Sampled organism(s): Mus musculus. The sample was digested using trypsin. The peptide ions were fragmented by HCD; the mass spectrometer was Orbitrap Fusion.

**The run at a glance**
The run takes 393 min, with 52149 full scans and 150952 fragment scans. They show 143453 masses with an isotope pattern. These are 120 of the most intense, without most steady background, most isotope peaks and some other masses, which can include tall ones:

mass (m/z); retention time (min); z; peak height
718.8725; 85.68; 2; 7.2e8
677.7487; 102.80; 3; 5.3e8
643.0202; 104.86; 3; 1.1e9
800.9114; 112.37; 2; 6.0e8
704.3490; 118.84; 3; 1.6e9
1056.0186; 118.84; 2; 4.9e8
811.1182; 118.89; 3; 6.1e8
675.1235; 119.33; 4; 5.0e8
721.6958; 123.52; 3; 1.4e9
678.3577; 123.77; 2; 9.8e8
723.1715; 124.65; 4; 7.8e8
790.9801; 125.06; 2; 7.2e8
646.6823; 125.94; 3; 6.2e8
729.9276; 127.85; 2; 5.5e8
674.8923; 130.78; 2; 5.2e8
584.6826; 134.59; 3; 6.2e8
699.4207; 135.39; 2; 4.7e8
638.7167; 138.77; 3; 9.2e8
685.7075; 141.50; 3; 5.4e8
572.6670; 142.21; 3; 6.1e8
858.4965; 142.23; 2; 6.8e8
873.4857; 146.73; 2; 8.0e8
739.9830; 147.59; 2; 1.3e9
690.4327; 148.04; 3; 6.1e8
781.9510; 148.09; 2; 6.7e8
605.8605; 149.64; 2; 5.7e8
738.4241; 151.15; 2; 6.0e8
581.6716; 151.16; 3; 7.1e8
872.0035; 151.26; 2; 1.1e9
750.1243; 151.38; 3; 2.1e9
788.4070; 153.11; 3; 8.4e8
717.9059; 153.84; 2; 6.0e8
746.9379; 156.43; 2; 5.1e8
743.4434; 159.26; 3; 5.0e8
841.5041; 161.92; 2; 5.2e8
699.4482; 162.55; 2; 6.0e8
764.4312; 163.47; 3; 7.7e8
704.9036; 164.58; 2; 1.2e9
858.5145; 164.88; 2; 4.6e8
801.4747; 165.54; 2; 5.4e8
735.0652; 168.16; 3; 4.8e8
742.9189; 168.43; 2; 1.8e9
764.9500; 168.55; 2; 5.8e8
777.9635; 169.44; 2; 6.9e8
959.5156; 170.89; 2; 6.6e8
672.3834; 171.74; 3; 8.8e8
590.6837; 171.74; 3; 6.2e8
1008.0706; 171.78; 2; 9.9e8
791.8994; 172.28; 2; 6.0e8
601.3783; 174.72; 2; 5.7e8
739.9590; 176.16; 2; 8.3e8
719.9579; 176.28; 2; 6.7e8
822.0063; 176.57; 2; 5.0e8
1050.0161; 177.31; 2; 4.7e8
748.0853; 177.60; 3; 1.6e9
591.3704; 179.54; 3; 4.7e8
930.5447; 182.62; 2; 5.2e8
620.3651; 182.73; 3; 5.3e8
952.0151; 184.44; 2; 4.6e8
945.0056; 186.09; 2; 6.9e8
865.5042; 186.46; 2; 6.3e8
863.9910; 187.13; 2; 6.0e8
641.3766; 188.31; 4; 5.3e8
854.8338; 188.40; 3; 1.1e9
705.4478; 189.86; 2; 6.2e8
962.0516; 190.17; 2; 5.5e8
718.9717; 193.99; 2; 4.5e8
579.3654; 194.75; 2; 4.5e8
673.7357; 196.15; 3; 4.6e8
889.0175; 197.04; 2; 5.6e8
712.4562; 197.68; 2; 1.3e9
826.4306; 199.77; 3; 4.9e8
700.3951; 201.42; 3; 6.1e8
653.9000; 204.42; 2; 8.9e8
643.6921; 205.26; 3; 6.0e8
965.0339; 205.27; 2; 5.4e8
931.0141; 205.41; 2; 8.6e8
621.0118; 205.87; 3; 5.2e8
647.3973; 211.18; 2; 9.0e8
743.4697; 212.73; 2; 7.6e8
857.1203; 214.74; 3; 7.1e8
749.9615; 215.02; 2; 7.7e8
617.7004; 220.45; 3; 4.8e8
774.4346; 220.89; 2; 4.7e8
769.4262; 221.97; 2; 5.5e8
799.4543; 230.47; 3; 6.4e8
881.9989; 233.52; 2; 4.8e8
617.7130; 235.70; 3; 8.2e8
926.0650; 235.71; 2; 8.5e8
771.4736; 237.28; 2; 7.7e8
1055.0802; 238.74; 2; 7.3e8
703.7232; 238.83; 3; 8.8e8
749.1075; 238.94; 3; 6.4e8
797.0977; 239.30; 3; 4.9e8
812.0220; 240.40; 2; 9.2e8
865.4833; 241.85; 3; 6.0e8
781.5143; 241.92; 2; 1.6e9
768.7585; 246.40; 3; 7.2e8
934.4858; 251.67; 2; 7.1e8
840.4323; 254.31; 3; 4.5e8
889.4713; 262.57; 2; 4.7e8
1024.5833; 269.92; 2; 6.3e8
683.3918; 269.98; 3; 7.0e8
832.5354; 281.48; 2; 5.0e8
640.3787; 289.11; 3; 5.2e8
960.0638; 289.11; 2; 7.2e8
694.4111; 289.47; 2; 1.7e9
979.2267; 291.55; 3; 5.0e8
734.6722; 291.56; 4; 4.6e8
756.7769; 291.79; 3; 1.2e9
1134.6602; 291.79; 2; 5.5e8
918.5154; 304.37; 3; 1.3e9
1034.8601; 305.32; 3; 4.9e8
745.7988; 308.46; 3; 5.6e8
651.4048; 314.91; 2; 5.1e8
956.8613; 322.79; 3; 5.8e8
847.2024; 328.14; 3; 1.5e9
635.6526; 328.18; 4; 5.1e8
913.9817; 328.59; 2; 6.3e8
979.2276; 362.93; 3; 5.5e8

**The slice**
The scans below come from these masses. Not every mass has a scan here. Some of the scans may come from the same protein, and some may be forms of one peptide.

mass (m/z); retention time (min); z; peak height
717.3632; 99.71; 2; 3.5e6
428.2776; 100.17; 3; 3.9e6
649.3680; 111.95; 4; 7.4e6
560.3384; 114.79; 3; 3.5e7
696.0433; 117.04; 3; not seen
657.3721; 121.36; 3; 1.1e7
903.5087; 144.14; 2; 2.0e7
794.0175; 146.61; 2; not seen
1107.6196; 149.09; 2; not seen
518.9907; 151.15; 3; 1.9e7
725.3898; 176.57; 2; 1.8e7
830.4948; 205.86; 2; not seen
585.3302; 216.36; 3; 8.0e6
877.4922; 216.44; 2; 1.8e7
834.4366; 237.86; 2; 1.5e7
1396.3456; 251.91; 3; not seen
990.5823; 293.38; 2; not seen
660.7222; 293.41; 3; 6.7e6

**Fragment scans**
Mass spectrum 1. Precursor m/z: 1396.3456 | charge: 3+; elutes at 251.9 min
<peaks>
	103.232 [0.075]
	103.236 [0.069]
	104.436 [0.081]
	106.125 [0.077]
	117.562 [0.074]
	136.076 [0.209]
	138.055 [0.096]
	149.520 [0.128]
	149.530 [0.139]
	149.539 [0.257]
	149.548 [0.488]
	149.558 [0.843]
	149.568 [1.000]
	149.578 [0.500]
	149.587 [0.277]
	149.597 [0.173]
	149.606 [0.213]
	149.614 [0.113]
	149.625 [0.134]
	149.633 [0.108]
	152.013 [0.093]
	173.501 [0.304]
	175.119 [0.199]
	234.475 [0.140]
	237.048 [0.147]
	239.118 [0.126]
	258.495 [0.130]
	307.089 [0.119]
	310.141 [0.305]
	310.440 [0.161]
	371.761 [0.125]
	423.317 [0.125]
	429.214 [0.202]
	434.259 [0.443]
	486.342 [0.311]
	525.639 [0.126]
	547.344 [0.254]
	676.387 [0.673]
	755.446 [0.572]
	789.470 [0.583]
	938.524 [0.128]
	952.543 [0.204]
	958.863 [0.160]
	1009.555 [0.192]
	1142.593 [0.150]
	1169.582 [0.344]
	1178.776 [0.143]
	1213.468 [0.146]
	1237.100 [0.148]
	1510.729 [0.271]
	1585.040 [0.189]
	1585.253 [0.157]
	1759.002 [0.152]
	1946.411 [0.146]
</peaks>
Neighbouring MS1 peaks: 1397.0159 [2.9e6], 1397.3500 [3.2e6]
Leading candidate: [TMTpro]-EIELYGC[Carbamidomethyl]PPDFPEEEEEEEESSAK[TMTpro]PGDIVVR
ID confidence: strong, 90%
Peak labels: imm. Y at 136.076; y1 at 175.119; internal PPD at 310.141; b1 at 434.259; y4 at 486.342; b2 at 547.344; b3 at 676.387; y7 at 755.446; b4 at 789.470; b5 at 952.543; b6 at 1009.555; b7 at 1169.582

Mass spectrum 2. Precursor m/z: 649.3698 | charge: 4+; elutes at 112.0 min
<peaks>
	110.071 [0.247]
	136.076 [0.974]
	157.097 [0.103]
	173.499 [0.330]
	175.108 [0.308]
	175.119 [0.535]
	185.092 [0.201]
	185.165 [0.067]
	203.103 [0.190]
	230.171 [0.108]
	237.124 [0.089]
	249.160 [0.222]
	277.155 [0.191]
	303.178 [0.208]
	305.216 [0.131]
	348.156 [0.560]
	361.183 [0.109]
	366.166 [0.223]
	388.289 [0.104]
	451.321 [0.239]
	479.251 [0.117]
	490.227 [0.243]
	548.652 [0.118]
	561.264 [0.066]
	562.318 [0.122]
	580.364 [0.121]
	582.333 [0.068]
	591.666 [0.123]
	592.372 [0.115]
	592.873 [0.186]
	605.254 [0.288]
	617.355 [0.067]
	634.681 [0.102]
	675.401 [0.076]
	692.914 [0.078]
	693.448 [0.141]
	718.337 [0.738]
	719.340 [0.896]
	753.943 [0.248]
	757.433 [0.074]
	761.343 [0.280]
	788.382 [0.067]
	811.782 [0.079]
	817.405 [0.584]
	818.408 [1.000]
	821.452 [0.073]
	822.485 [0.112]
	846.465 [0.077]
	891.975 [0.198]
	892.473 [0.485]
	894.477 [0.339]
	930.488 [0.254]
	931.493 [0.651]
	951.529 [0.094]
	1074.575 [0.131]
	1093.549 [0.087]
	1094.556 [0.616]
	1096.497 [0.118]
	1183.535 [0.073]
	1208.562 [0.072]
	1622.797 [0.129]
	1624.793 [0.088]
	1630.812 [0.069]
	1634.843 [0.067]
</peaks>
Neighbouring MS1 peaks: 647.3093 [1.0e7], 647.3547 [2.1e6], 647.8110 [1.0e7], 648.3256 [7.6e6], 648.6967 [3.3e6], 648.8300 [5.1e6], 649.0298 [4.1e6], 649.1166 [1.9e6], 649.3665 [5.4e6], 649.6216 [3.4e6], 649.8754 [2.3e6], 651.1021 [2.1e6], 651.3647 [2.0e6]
Leading candidate: [TMTpro]-QEIGNLDK[TMTpro]HEELEK[TMTpro]
ID confidence: strong, 90%
Peak labels: imm. H at 110.071; cleaved tag at 305.216; y1 at 451.321; b9+++ at 548.652; b2 at 562.318; y2 at 580.364; b10+++ at 591.666; b11+++ at 634.681; b3 at 675.401; y3 at 693.448; b8++ at 753.943; y4 at 822.485; b5 at 846.465; y5 at 951.529; b7 at 1074.575

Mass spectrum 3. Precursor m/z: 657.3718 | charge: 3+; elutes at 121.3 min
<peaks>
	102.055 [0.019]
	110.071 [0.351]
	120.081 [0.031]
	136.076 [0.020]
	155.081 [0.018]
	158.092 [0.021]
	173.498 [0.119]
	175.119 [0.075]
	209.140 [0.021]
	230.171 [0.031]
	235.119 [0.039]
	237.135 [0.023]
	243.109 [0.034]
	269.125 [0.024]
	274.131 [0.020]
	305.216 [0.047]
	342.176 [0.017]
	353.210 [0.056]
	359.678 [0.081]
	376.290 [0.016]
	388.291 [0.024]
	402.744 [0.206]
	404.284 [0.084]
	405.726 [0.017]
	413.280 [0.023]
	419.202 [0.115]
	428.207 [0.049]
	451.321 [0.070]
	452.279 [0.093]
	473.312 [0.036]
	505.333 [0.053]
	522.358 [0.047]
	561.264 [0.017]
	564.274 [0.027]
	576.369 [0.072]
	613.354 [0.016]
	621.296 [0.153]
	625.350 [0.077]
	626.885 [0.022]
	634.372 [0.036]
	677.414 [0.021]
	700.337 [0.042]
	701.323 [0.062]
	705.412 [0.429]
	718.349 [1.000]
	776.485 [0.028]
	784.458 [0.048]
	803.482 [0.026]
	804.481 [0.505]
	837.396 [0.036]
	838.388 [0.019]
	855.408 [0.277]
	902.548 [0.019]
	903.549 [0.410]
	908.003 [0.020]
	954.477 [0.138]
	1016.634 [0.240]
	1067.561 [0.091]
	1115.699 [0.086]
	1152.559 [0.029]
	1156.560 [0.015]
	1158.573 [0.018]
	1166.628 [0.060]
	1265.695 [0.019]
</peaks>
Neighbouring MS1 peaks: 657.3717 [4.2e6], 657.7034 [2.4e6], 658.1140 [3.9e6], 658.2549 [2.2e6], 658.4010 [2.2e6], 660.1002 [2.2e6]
Leading candidate: [TMTpro]-VTAEVVLVHPGGGSTSR
ID confidence: very strong, 99%
Peak labels: imm. E at 102.055; imm. H at 110.071; internal PG at 155.081; y1-NH3 at 158.092; y1 at 175.119; internal VH-CO at 209.140; internal HP at 235.119; internal VH at 237.135; internal PGGG at 269.125; y6-NH3++ at 274.131; cleaved tag at 305.216; y8++ at 359.678; a1 at 376.290; b1 at 404.284; y9-H2O++ at 419.202; y9++ at 428.207; b2 at 505.333; y6 at 564.274; b3 at 576.369; y7 at 621.296; b9++ at 626.885; a4 at 677.414; y8-H2O at 700.337; y8-NH3 at 701.323; b4 at 705.412; y8 at 718.349; a5 at 776.485; b5 at 804.481; y9-H2O at 837.396; y9-NH3 at 838.388; y9 at 855.408; b6 at 903.549; y10 at 954.477; b7 at 1016.634; y11 at 1067.561; b8 at 1115.699; y12 at 1166.628; y13 at 1265.695

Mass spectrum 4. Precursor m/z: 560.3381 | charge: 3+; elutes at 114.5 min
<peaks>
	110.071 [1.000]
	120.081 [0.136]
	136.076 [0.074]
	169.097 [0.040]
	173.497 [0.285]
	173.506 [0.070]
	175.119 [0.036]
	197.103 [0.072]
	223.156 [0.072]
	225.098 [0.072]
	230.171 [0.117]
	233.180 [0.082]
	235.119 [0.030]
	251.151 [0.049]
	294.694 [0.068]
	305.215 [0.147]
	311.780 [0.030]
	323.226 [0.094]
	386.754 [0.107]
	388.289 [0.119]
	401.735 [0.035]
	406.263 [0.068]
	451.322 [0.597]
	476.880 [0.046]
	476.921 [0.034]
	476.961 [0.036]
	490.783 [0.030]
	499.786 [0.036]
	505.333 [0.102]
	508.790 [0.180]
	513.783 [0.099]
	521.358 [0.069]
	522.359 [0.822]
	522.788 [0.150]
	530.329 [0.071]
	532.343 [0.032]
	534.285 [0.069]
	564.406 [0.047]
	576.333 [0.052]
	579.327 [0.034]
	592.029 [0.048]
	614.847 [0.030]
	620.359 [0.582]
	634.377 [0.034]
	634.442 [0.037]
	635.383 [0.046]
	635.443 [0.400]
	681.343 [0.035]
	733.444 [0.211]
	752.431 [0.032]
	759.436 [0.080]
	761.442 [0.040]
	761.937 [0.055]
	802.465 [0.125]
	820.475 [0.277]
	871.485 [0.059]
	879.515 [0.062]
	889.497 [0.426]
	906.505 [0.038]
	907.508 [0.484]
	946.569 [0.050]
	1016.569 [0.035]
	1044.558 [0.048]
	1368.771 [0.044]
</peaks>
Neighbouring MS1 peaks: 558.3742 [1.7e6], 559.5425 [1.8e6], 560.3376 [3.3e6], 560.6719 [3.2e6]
Leading candidate: [TMTpro]-TVDLSSHLAK[TMTpro]
ID confidence: very strong, 99%
Peak labels: imm. H at 110.071; internal SH-CO at 197.103; internal HL-CO at 223.156; internal SH at 225.098; internal HL at 251.151; cleaved tag at 305.215; y4++ at 386.754; b1 at 406.263; y1 at 451.322; b2 at 505.333; b7-H2O++ at 513.783; y2 at 522.359; b7++ at 522.788; y7++ at 530.329; b8++ at 579.327; b9++ at 614.847; b3 at 620.359; y3 at 635.443; b4 at 733.444; b5-H2O at 802.465; b5 at 820.475; a6 at 879.515; b6-H2O at 889.497; b6 at 907.508; y6 at 946.569; a7 at 1016.569; b7 at 1044.558

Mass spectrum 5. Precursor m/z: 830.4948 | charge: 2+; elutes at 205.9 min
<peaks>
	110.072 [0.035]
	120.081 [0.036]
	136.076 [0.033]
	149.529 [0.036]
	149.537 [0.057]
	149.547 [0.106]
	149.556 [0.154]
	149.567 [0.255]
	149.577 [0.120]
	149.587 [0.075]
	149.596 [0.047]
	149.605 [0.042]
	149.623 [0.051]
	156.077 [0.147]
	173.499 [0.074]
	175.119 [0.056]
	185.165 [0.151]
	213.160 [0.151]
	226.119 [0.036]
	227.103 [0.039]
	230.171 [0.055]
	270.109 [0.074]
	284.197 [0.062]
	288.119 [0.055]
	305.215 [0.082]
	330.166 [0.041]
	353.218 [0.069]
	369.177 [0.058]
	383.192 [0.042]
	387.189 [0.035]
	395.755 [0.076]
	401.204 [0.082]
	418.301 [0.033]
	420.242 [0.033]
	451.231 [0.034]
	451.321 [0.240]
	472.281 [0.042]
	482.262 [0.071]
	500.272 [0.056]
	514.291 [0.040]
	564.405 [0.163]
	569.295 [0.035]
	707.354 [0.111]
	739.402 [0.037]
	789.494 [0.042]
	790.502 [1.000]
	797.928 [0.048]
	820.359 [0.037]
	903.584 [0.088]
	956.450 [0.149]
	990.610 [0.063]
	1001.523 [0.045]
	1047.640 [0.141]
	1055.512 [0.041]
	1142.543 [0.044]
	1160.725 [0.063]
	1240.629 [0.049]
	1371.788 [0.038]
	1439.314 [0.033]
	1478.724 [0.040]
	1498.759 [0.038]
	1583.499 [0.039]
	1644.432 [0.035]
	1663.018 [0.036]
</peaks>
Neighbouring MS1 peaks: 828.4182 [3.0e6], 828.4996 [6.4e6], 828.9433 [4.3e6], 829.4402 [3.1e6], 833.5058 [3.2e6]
Leading candidate: VIASELGSLPELK[TMTpro]
ID confidence: very strong, 99%
Peak labels: a2 at 185.165; b2 at 213.160; internal PE at 227.103; internal ASE-H2O at 270.109; b3 at 284.197; internal ASE at 288.119; cleaved tag at 305.215; internal SEL at 330.166; b4-H2O at 353.218; internal SELG at 387.189; internal IASE at 401.204; y1 at 451.321; a5 at 472.281; b5-H2O at 482.262; b5 at 500.272; y2 at 564.405; b8-H2O at 739.402; y4 at 790.502; y5 at 903.584; y6 at 990.610; y7 at 1047.640; y8 at 1160.725

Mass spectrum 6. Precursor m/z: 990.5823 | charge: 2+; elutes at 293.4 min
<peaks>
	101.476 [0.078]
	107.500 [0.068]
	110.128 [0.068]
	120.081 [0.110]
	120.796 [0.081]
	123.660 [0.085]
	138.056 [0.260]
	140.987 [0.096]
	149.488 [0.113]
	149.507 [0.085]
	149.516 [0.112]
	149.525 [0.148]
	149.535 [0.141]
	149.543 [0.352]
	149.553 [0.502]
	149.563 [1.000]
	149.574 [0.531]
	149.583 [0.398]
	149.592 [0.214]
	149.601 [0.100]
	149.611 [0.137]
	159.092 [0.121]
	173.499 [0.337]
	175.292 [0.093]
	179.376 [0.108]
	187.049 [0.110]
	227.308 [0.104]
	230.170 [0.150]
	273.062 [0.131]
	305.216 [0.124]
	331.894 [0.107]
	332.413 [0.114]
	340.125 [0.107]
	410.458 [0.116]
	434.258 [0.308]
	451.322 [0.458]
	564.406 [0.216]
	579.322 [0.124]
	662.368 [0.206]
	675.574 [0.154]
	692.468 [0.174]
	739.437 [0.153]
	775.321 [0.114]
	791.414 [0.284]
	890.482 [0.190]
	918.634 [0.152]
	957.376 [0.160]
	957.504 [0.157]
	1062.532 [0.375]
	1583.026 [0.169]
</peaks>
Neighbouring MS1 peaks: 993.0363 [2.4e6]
Leading candidate: [TMTpro]-EIDEVGDLLQLK[TMTpro]
ID confidence: very strong, 99%
Peak labels: cleaved tag at 305.216; b1 at 434.258; y1 at 451.322; y2 at 564.406; b3 at 662.368; y3 at 692.468; b4 at 791.414; b5 at 890.482; y5 at 918.634; b7 at 1062.532

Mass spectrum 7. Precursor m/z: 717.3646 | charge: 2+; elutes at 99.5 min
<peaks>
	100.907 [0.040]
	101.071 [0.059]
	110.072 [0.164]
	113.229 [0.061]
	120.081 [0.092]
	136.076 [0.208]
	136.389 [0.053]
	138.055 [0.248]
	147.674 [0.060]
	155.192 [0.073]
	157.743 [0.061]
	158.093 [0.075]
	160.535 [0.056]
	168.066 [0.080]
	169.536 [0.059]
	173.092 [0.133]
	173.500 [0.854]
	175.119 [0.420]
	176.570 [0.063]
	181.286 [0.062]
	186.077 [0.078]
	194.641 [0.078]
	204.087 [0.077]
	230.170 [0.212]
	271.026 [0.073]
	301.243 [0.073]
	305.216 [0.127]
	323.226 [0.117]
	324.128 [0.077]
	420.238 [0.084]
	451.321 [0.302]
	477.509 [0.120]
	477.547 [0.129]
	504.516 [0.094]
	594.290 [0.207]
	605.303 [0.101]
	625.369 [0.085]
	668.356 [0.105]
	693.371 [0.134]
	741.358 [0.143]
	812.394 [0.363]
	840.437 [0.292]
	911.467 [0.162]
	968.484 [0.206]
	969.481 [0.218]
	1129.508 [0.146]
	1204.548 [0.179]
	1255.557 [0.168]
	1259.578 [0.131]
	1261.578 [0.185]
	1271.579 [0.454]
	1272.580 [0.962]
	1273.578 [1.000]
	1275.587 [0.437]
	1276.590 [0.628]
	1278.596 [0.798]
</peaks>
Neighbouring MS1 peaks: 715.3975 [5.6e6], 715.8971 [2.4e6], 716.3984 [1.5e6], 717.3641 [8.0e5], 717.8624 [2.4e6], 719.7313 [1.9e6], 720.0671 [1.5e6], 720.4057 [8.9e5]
Leading candidate: [TMTpro]-C[Carbamidomethyl]EFAVGYQR
ID confidence: very strong, 99%
Peak labels: imm. Q at 101.071; imm. F at 120.081; imm. Y at 136.076; y1-NH3 at 158.093; y1 at 175.119; cleaved tag at 305.216; b2 at 594.290; y5-NH3 at 605.303; y6 at 693.371; b3 at 741.358; b4 at 812.394; y7 at 840.437; b5 at 911.467; b6 at 968.484; y8 at 969.481

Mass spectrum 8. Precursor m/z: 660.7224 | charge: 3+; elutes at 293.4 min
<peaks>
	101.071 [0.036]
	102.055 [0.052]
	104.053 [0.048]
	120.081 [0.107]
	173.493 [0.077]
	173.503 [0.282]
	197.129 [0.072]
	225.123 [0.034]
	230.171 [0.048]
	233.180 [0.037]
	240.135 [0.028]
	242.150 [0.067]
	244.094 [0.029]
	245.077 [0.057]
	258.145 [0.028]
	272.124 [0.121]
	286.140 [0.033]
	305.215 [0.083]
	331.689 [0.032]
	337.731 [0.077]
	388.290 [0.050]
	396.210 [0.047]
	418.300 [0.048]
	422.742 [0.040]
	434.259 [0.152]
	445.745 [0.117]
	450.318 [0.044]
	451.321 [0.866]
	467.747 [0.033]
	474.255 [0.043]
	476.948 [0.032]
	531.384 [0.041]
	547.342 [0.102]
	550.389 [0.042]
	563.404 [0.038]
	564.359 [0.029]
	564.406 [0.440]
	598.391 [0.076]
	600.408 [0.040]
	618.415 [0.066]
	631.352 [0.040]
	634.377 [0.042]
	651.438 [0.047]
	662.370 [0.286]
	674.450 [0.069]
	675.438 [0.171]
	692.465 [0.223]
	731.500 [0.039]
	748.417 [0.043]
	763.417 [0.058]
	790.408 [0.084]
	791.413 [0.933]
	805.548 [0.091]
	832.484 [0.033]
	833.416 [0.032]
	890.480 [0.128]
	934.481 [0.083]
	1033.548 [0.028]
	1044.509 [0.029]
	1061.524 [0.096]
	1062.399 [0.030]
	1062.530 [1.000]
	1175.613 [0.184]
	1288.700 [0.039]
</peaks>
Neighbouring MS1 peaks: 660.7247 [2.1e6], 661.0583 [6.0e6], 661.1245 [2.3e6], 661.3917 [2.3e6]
The same neutral mass as scan 6, at another charge and at about the same time. The peaks in common include that scan's b1, b3, b4, b5, b7, y1, y2 and y3.
Leading candidate: [TMTpro]-EIDEVGDLLQLK[TMTpro]
ID confidence: very strong, 99%
Peak labels: imm. Q at 101.071; imm. E at 102.055; internal LQ at 242.150; internal DE at 245.077; internal VGD at 272.124; internal EVG at 286.140; cleaved tag at 305.215; b1 at 434.259; y1 at 451.321; b2 at 547.342; y2 at 564.406; a3 at 634.377; b3 at 662.370; y3-H2O at 674.450; y3-NH3 at 675.438; y3 at 692.465; a4 at 763.417; b4 at 791.413; y4 at 805.548; b5 at 890.480; b7 at 1062.530; b8 at 1175.613; b9 at 1288.700

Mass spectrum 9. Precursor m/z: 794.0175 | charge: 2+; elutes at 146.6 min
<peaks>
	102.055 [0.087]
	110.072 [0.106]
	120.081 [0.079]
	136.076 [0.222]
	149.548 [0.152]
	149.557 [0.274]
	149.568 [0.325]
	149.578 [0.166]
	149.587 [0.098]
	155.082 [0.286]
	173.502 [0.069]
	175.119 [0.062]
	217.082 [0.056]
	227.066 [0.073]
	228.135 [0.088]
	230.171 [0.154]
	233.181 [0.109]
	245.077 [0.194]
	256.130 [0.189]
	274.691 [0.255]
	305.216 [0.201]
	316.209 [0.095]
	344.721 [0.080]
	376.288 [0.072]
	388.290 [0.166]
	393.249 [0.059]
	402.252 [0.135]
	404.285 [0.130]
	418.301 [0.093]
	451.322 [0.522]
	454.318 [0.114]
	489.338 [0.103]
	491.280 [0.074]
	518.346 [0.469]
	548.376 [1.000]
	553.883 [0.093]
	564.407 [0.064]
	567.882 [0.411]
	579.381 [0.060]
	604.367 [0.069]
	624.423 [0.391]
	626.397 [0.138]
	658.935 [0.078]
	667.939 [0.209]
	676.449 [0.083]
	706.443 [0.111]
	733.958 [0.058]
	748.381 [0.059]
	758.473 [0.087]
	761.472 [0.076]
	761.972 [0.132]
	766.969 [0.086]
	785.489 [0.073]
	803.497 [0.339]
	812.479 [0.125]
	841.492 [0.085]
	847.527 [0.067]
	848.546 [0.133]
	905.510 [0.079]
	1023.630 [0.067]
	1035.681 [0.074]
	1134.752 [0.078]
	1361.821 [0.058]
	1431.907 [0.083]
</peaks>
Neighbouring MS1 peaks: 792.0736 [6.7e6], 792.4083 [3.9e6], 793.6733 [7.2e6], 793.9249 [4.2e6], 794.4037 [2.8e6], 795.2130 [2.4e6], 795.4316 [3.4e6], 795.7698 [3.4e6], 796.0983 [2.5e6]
Leading candidate: [TMTpro]-LAHLGVQIK[TMTpro]
ID confidence: strong, 90%
Peak labels: imm. H at 110.072; cleaved tag at 305.216; b1 at 418.301; y1 at 451.322; b2 at 489.338; y2 at 564.407; b3 at 626.397; b7 at 1023.630
Likely interfering peptide: [TMTpro]-K[TMTpro]VAQVLSC[Carbamidomethyl]EGEDEDEAPGTPK[TMTpro] (4+, m/z 793.68): y2 at 548.376; y4 at 706.443; y5 at 803.497; b4 at 1035.681; b5 at 1134.752

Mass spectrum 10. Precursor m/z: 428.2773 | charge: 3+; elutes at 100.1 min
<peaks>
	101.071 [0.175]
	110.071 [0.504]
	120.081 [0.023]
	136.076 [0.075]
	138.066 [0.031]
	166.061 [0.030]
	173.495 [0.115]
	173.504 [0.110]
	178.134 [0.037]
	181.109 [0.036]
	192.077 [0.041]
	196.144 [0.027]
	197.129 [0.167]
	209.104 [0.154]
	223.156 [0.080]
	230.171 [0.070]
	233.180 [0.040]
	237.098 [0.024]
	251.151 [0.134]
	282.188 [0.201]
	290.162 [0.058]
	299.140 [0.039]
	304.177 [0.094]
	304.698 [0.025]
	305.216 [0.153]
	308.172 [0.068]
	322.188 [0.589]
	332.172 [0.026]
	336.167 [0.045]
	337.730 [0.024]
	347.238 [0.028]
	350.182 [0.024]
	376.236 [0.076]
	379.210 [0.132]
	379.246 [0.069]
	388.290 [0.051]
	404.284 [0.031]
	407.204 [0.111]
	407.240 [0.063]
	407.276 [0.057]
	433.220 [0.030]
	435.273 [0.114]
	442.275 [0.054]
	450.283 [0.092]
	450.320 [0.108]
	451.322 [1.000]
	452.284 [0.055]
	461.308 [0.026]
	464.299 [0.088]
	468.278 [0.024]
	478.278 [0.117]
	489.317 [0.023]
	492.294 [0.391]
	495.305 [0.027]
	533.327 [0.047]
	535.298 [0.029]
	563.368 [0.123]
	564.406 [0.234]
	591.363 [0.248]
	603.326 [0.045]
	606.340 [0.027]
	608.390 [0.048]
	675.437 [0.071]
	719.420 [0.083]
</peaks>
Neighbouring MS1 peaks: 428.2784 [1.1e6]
Compared with scan 9, the neutral mass is about 304.21 Da lighter. The peaks in common include scan 9's y1 and y2. Shifted by that mass: scan 9's b3 to 322.188, b7 to 719.420.
Leading candidate: LAHLGVQIK[TMTpro]
ID confidence: very strong, 99%
Peak labels: imm. Q at 101.071; imm. H at 110.071; internal AH-CO at 181.109; internal AH at 209.104; internal HL-CO at 223.156; internal HL at 251.151; b3-H2O at 304.177; cleaved tag at 305.216; internal HLG at 308.172; b3 at 322.188; internal AHLG at 379.210; internal HLGV at 407.240; a4 at 407.276; b4 at 435.273; y1 at 451.322; a5 at 464.299; b5 at 492.294; a6 at 563.368; y2 at 564.406; b6 at 591.363; y3-NH3 at 675.437; b7 at 719.420

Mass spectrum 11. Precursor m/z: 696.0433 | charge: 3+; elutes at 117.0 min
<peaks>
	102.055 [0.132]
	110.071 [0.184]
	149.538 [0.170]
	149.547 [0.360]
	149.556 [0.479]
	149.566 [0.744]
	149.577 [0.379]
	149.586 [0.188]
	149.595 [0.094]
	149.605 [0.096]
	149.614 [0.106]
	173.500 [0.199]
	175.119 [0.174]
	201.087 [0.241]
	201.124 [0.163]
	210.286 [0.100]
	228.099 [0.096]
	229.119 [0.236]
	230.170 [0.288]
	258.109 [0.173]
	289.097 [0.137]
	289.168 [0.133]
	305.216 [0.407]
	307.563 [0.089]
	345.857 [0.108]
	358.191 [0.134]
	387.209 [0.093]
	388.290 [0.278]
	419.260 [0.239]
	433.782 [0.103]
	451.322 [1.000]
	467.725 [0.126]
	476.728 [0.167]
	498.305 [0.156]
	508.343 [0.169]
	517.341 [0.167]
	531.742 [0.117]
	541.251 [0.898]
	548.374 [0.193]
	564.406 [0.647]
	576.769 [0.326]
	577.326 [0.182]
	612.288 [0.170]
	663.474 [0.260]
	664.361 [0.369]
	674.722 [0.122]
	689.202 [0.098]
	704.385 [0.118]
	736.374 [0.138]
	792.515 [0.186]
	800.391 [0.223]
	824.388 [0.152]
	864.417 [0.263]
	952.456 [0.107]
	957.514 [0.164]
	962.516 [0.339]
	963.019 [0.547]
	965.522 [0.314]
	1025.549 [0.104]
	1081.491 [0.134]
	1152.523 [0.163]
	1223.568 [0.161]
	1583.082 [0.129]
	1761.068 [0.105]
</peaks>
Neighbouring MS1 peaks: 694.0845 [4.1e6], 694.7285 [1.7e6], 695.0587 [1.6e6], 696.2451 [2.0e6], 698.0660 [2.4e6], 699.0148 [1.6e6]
Leading candidate: [TMTpro]-NTGSC[Carbamidomethyl]QEAAAEVLK[TMTpro]
ID confidence: very strong, 99%
Peak labels: imm. E at 102.055; cleaved tag at 305.216; b1 at 419.260; y1 at 451.322; y2 at 564.406; b3 at 577.326; y3 at 663.474; b4 at 664.361; y4 at 792.515; b5 at 824.388; b6 at 952.456; b7 at 1081.491; b8 at 1152.523; b9 at 1223.568

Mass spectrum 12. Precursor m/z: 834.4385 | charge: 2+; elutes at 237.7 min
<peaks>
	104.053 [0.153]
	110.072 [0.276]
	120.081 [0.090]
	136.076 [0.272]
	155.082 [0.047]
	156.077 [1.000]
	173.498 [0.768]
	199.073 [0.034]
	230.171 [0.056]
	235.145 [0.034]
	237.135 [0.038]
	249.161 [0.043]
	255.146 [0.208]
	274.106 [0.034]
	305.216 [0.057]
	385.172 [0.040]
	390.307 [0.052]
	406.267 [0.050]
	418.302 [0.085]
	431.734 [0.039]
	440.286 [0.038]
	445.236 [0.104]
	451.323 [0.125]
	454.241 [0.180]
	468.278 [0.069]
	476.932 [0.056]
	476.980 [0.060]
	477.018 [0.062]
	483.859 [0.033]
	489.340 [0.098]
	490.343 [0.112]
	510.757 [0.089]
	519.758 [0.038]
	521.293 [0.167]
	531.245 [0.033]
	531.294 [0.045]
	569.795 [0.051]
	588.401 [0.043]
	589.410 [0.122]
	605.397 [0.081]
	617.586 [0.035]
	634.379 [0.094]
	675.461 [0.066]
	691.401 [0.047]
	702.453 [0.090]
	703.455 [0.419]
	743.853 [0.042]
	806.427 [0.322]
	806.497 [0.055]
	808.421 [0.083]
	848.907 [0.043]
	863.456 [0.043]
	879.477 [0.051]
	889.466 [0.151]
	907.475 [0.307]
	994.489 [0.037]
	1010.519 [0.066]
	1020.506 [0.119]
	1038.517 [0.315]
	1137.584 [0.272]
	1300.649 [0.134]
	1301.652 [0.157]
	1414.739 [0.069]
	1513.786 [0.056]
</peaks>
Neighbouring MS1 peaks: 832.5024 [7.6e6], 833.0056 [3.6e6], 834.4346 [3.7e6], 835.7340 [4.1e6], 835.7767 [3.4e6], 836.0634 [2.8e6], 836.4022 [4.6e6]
Leading candidate: [TMTpro]-TDIGDTMVYLVH
ID confidence: very strong, 99%
Peak labels: imm. M at 104.053; imm. H at 110.072; imm. Y at 136.076; y1 at 156.077; y2-H2O at 237.135; y2 at 255.146; internal GDT at 274.106; cleaved tag at 305.216; b1 at 406.267; y7++ at 431.734; b2 at 521.293; y4 at 531.294; b3 at 634.379; b4 at 691.401; b5 at 806.427; a6 at 879.477; b6-H2O at 889.466; b6 at 907.475; a7 at 1010.519; b7-H2O at 1020.506; b7 at 1038.517; b8 at 1137.584; b9 at 1300.649; b9 isotope at 1301.652

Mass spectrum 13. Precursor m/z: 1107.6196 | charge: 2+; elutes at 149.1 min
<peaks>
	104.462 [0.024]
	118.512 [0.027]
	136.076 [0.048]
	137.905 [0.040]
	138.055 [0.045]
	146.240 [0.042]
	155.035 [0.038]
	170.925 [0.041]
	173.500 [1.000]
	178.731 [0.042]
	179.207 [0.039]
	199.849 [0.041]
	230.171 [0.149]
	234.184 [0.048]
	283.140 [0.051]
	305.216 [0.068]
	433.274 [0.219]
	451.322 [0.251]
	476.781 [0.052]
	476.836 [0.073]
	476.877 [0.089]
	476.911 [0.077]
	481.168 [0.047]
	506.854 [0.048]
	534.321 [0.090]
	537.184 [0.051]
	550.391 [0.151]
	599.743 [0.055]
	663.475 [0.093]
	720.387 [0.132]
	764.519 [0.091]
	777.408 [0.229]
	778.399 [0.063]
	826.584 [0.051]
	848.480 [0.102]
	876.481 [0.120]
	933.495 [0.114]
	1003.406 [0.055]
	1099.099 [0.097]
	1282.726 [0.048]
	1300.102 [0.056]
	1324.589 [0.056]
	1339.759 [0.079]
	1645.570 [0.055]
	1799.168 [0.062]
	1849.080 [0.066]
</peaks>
Leading candidate: [TMTpro]-QTGEGVGPQEYTLVK[TMTpro]
ID confidence: very strong, 99%
Peak labels: imm. Y at 136.076; internal GPQ at 283.140; cleaved tag at 305.216; b1 at 433.274; y1 at 451.322; b2 at 534.321; y2 at 550.391; y3 at 663.475; b4 at 720.387; y4 at 764.519; b5 at 777.408; a6 at 848.480; b6 at 876.481; b7 at 933.495; prec-NH3++ at 1099.099

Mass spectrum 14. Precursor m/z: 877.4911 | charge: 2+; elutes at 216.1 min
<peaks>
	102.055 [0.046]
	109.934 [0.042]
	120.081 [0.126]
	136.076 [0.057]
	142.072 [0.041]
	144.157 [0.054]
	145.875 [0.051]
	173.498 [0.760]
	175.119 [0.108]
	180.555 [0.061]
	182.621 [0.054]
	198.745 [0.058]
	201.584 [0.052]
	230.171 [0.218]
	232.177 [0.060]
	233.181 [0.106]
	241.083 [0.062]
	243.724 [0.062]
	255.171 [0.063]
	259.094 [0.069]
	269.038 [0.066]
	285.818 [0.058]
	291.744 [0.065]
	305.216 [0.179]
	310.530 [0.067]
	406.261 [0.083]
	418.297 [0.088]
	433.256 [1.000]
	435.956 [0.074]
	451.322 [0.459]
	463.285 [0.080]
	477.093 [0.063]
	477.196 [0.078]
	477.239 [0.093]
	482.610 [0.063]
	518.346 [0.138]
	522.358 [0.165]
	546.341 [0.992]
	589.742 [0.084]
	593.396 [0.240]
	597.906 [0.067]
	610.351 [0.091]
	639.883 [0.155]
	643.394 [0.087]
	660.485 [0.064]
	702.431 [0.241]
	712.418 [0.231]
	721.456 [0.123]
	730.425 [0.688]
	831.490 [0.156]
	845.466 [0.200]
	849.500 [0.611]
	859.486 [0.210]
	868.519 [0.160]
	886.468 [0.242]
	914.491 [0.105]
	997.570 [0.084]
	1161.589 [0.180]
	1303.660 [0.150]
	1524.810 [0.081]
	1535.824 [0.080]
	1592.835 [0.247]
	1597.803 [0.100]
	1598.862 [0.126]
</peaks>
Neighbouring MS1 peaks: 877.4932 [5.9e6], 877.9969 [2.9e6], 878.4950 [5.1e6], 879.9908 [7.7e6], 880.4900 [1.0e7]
Leading candidate: [TMTpro]-TGFFEFQAAK[TMTpro]
ID confidence: very strong, 99%
Peak labels: imm. E at 102.055; imm. F at 120.081; cleaved tag at 305.216; b1 at 406.261; y1 at 451.322; b2 at 463.285; y2 at 522.358; y3 at 593.396; b3 at 610.351; y4 at 721.456; y5 at 868.519; b5 at 886.468; y6 at 997.570; b7 at 1161.589; b9 at 1303.660

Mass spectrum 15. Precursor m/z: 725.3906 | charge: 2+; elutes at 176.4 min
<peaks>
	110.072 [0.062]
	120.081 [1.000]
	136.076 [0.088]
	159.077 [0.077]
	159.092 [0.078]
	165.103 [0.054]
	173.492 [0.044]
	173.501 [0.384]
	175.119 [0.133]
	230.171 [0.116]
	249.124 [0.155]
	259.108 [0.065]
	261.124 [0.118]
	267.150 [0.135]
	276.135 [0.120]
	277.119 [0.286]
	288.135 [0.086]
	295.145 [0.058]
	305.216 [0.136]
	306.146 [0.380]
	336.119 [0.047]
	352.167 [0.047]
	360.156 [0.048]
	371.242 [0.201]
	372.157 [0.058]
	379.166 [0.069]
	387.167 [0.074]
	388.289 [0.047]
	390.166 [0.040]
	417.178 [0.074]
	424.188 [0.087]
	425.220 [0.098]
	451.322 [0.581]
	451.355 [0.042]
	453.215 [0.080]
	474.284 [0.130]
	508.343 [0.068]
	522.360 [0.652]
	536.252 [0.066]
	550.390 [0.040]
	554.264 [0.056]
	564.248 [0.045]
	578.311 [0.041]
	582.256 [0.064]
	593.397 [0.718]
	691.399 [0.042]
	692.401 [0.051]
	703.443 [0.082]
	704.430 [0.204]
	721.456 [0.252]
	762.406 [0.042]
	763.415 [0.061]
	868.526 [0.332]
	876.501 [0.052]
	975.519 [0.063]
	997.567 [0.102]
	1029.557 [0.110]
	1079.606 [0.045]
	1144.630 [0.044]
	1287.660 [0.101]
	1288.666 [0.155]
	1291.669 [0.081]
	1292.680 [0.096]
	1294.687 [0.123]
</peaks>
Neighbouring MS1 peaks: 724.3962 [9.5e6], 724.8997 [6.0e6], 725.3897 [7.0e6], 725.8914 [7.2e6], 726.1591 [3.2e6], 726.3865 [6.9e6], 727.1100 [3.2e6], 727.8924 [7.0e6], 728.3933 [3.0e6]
Relative to scan 14, this peptide measures about 304.20 Da lighter. Recurring here: that scan's y1, y2, y3, y4, y5 and y6. Moved by the same mass: that scan's b3 to 306.146, b5 to 582.256.
Leading candidate: TGFFEFQAAK[TMTpro]
ID confidence: very strong, 99%
Peak labels: imm. F at 120.081; b2 at 159.077; internal FE-CO at 249.124; internal FE-H2O at 259.108; internal FF-CO at 267.150; internal FQ at 276.135; internal FE at 277.119; b3-H2O at 288.135; internal FF at 295.145; cleaved tag at 305.216; b3 at 306.146; internal GFF at 352.167; internal FFE at 424.188; a4 at 425.220; y1 at 451.322; b4 at 453.215; y2 at 522.360; a5 at 554.264; b5-H2O at 564.248; b5 at 582.256; y3 at 593.397; y4-H2O at 703.443; y4-NH3 at 704.430; y4 at 721.456; y5 at 868.526; y6 at 997.567; y7 at 1144.630

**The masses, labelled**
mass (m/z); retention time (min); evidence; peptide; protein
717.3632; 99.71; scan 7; [TMTpro]-C[Carbamidomethyl]EFAVGYQR; Lars1
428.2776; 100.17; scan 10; LAHLGVQIK[TMTpro]; Rpn1
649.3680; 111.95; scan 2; [TMTpro]-QEIGNLDK[TMTpro]HEELEK[TMTpro]; Sptlc2
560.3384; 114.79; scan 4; [TMTpro]-TVDLSSHLAK[TMTpro]; Rpn1
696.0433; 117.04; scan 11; [TMTpro]-NTGSC[Carbamidomethyl]QEAAAEVLK[TMTpro]; Sptlc2
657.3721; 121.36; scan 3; [TMTpro]-VTAEVVLVHPGGGSTSR; Rpn1
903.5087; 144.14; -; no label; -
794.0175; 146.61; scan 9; [TMTpro]-LAHLGVQIK[TMTpro]; Rpn1
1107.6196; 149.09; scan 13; [TMTpro]-QTGEGVGPQEYTLVK[TMTpro]; Lars1
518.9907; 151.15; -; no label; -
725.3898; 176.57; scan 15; TGFFEFQAAK[TMTpro]; Lars1
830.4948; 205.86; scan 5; VIASELGSLPELK[TMTpro]; Lars1
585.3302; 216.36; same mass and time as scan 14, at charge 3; [TMTpro]-TGFFEFQAAK[TMTpro]; Lars1
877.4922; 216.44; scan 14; [TMTpro]-TGFFEFQAAK[TMTpro]; Lars1
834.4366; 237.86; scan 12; [TMTpro]-TDIGDTMVYLVH; Lars1
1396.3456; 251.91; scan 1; [TMTpro]-EIELYGC[Carbamidomethyl]PPDFPEEEEEEEESSAK[TMTpro]PGDIVVR; Lars1
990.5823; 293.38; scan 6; [TMTpro]-EIDEVGDLLQLK[TMTpro]; Sptlc2
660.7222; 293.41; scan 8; [TMTpro]-EIDEVGDLLQLK[TMTpro]; Sptlc2

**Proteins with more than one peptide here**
- Scans 1, 5, 7, 12, 13, 14 and 15: 6 peptides of Leucine--tRNA ligase, cytoplasmic (Lars1, Q8BMJ2). These scans cover residues 72-80, 109-139, 256-270, 825-834, 973-985 and 1167-1178 of its 1178 residues.
- Scans 2, 6, 8 and 11: 3 peptides of Serine palmitoyltransferase 2 (Sptlc2, P97363). These scans cover residues 182-195, 206-219 and 525-536 of its 560 residues.
- Scans 3, 4, 9 and 10: 3 peptides of Dolichyl-diphosphooligosaccharide--protein glycosyltransferase subunit 1 (Rpn1, Q91YQ5). These scans cover residues 40-66 and 82-90 of its 608 residues.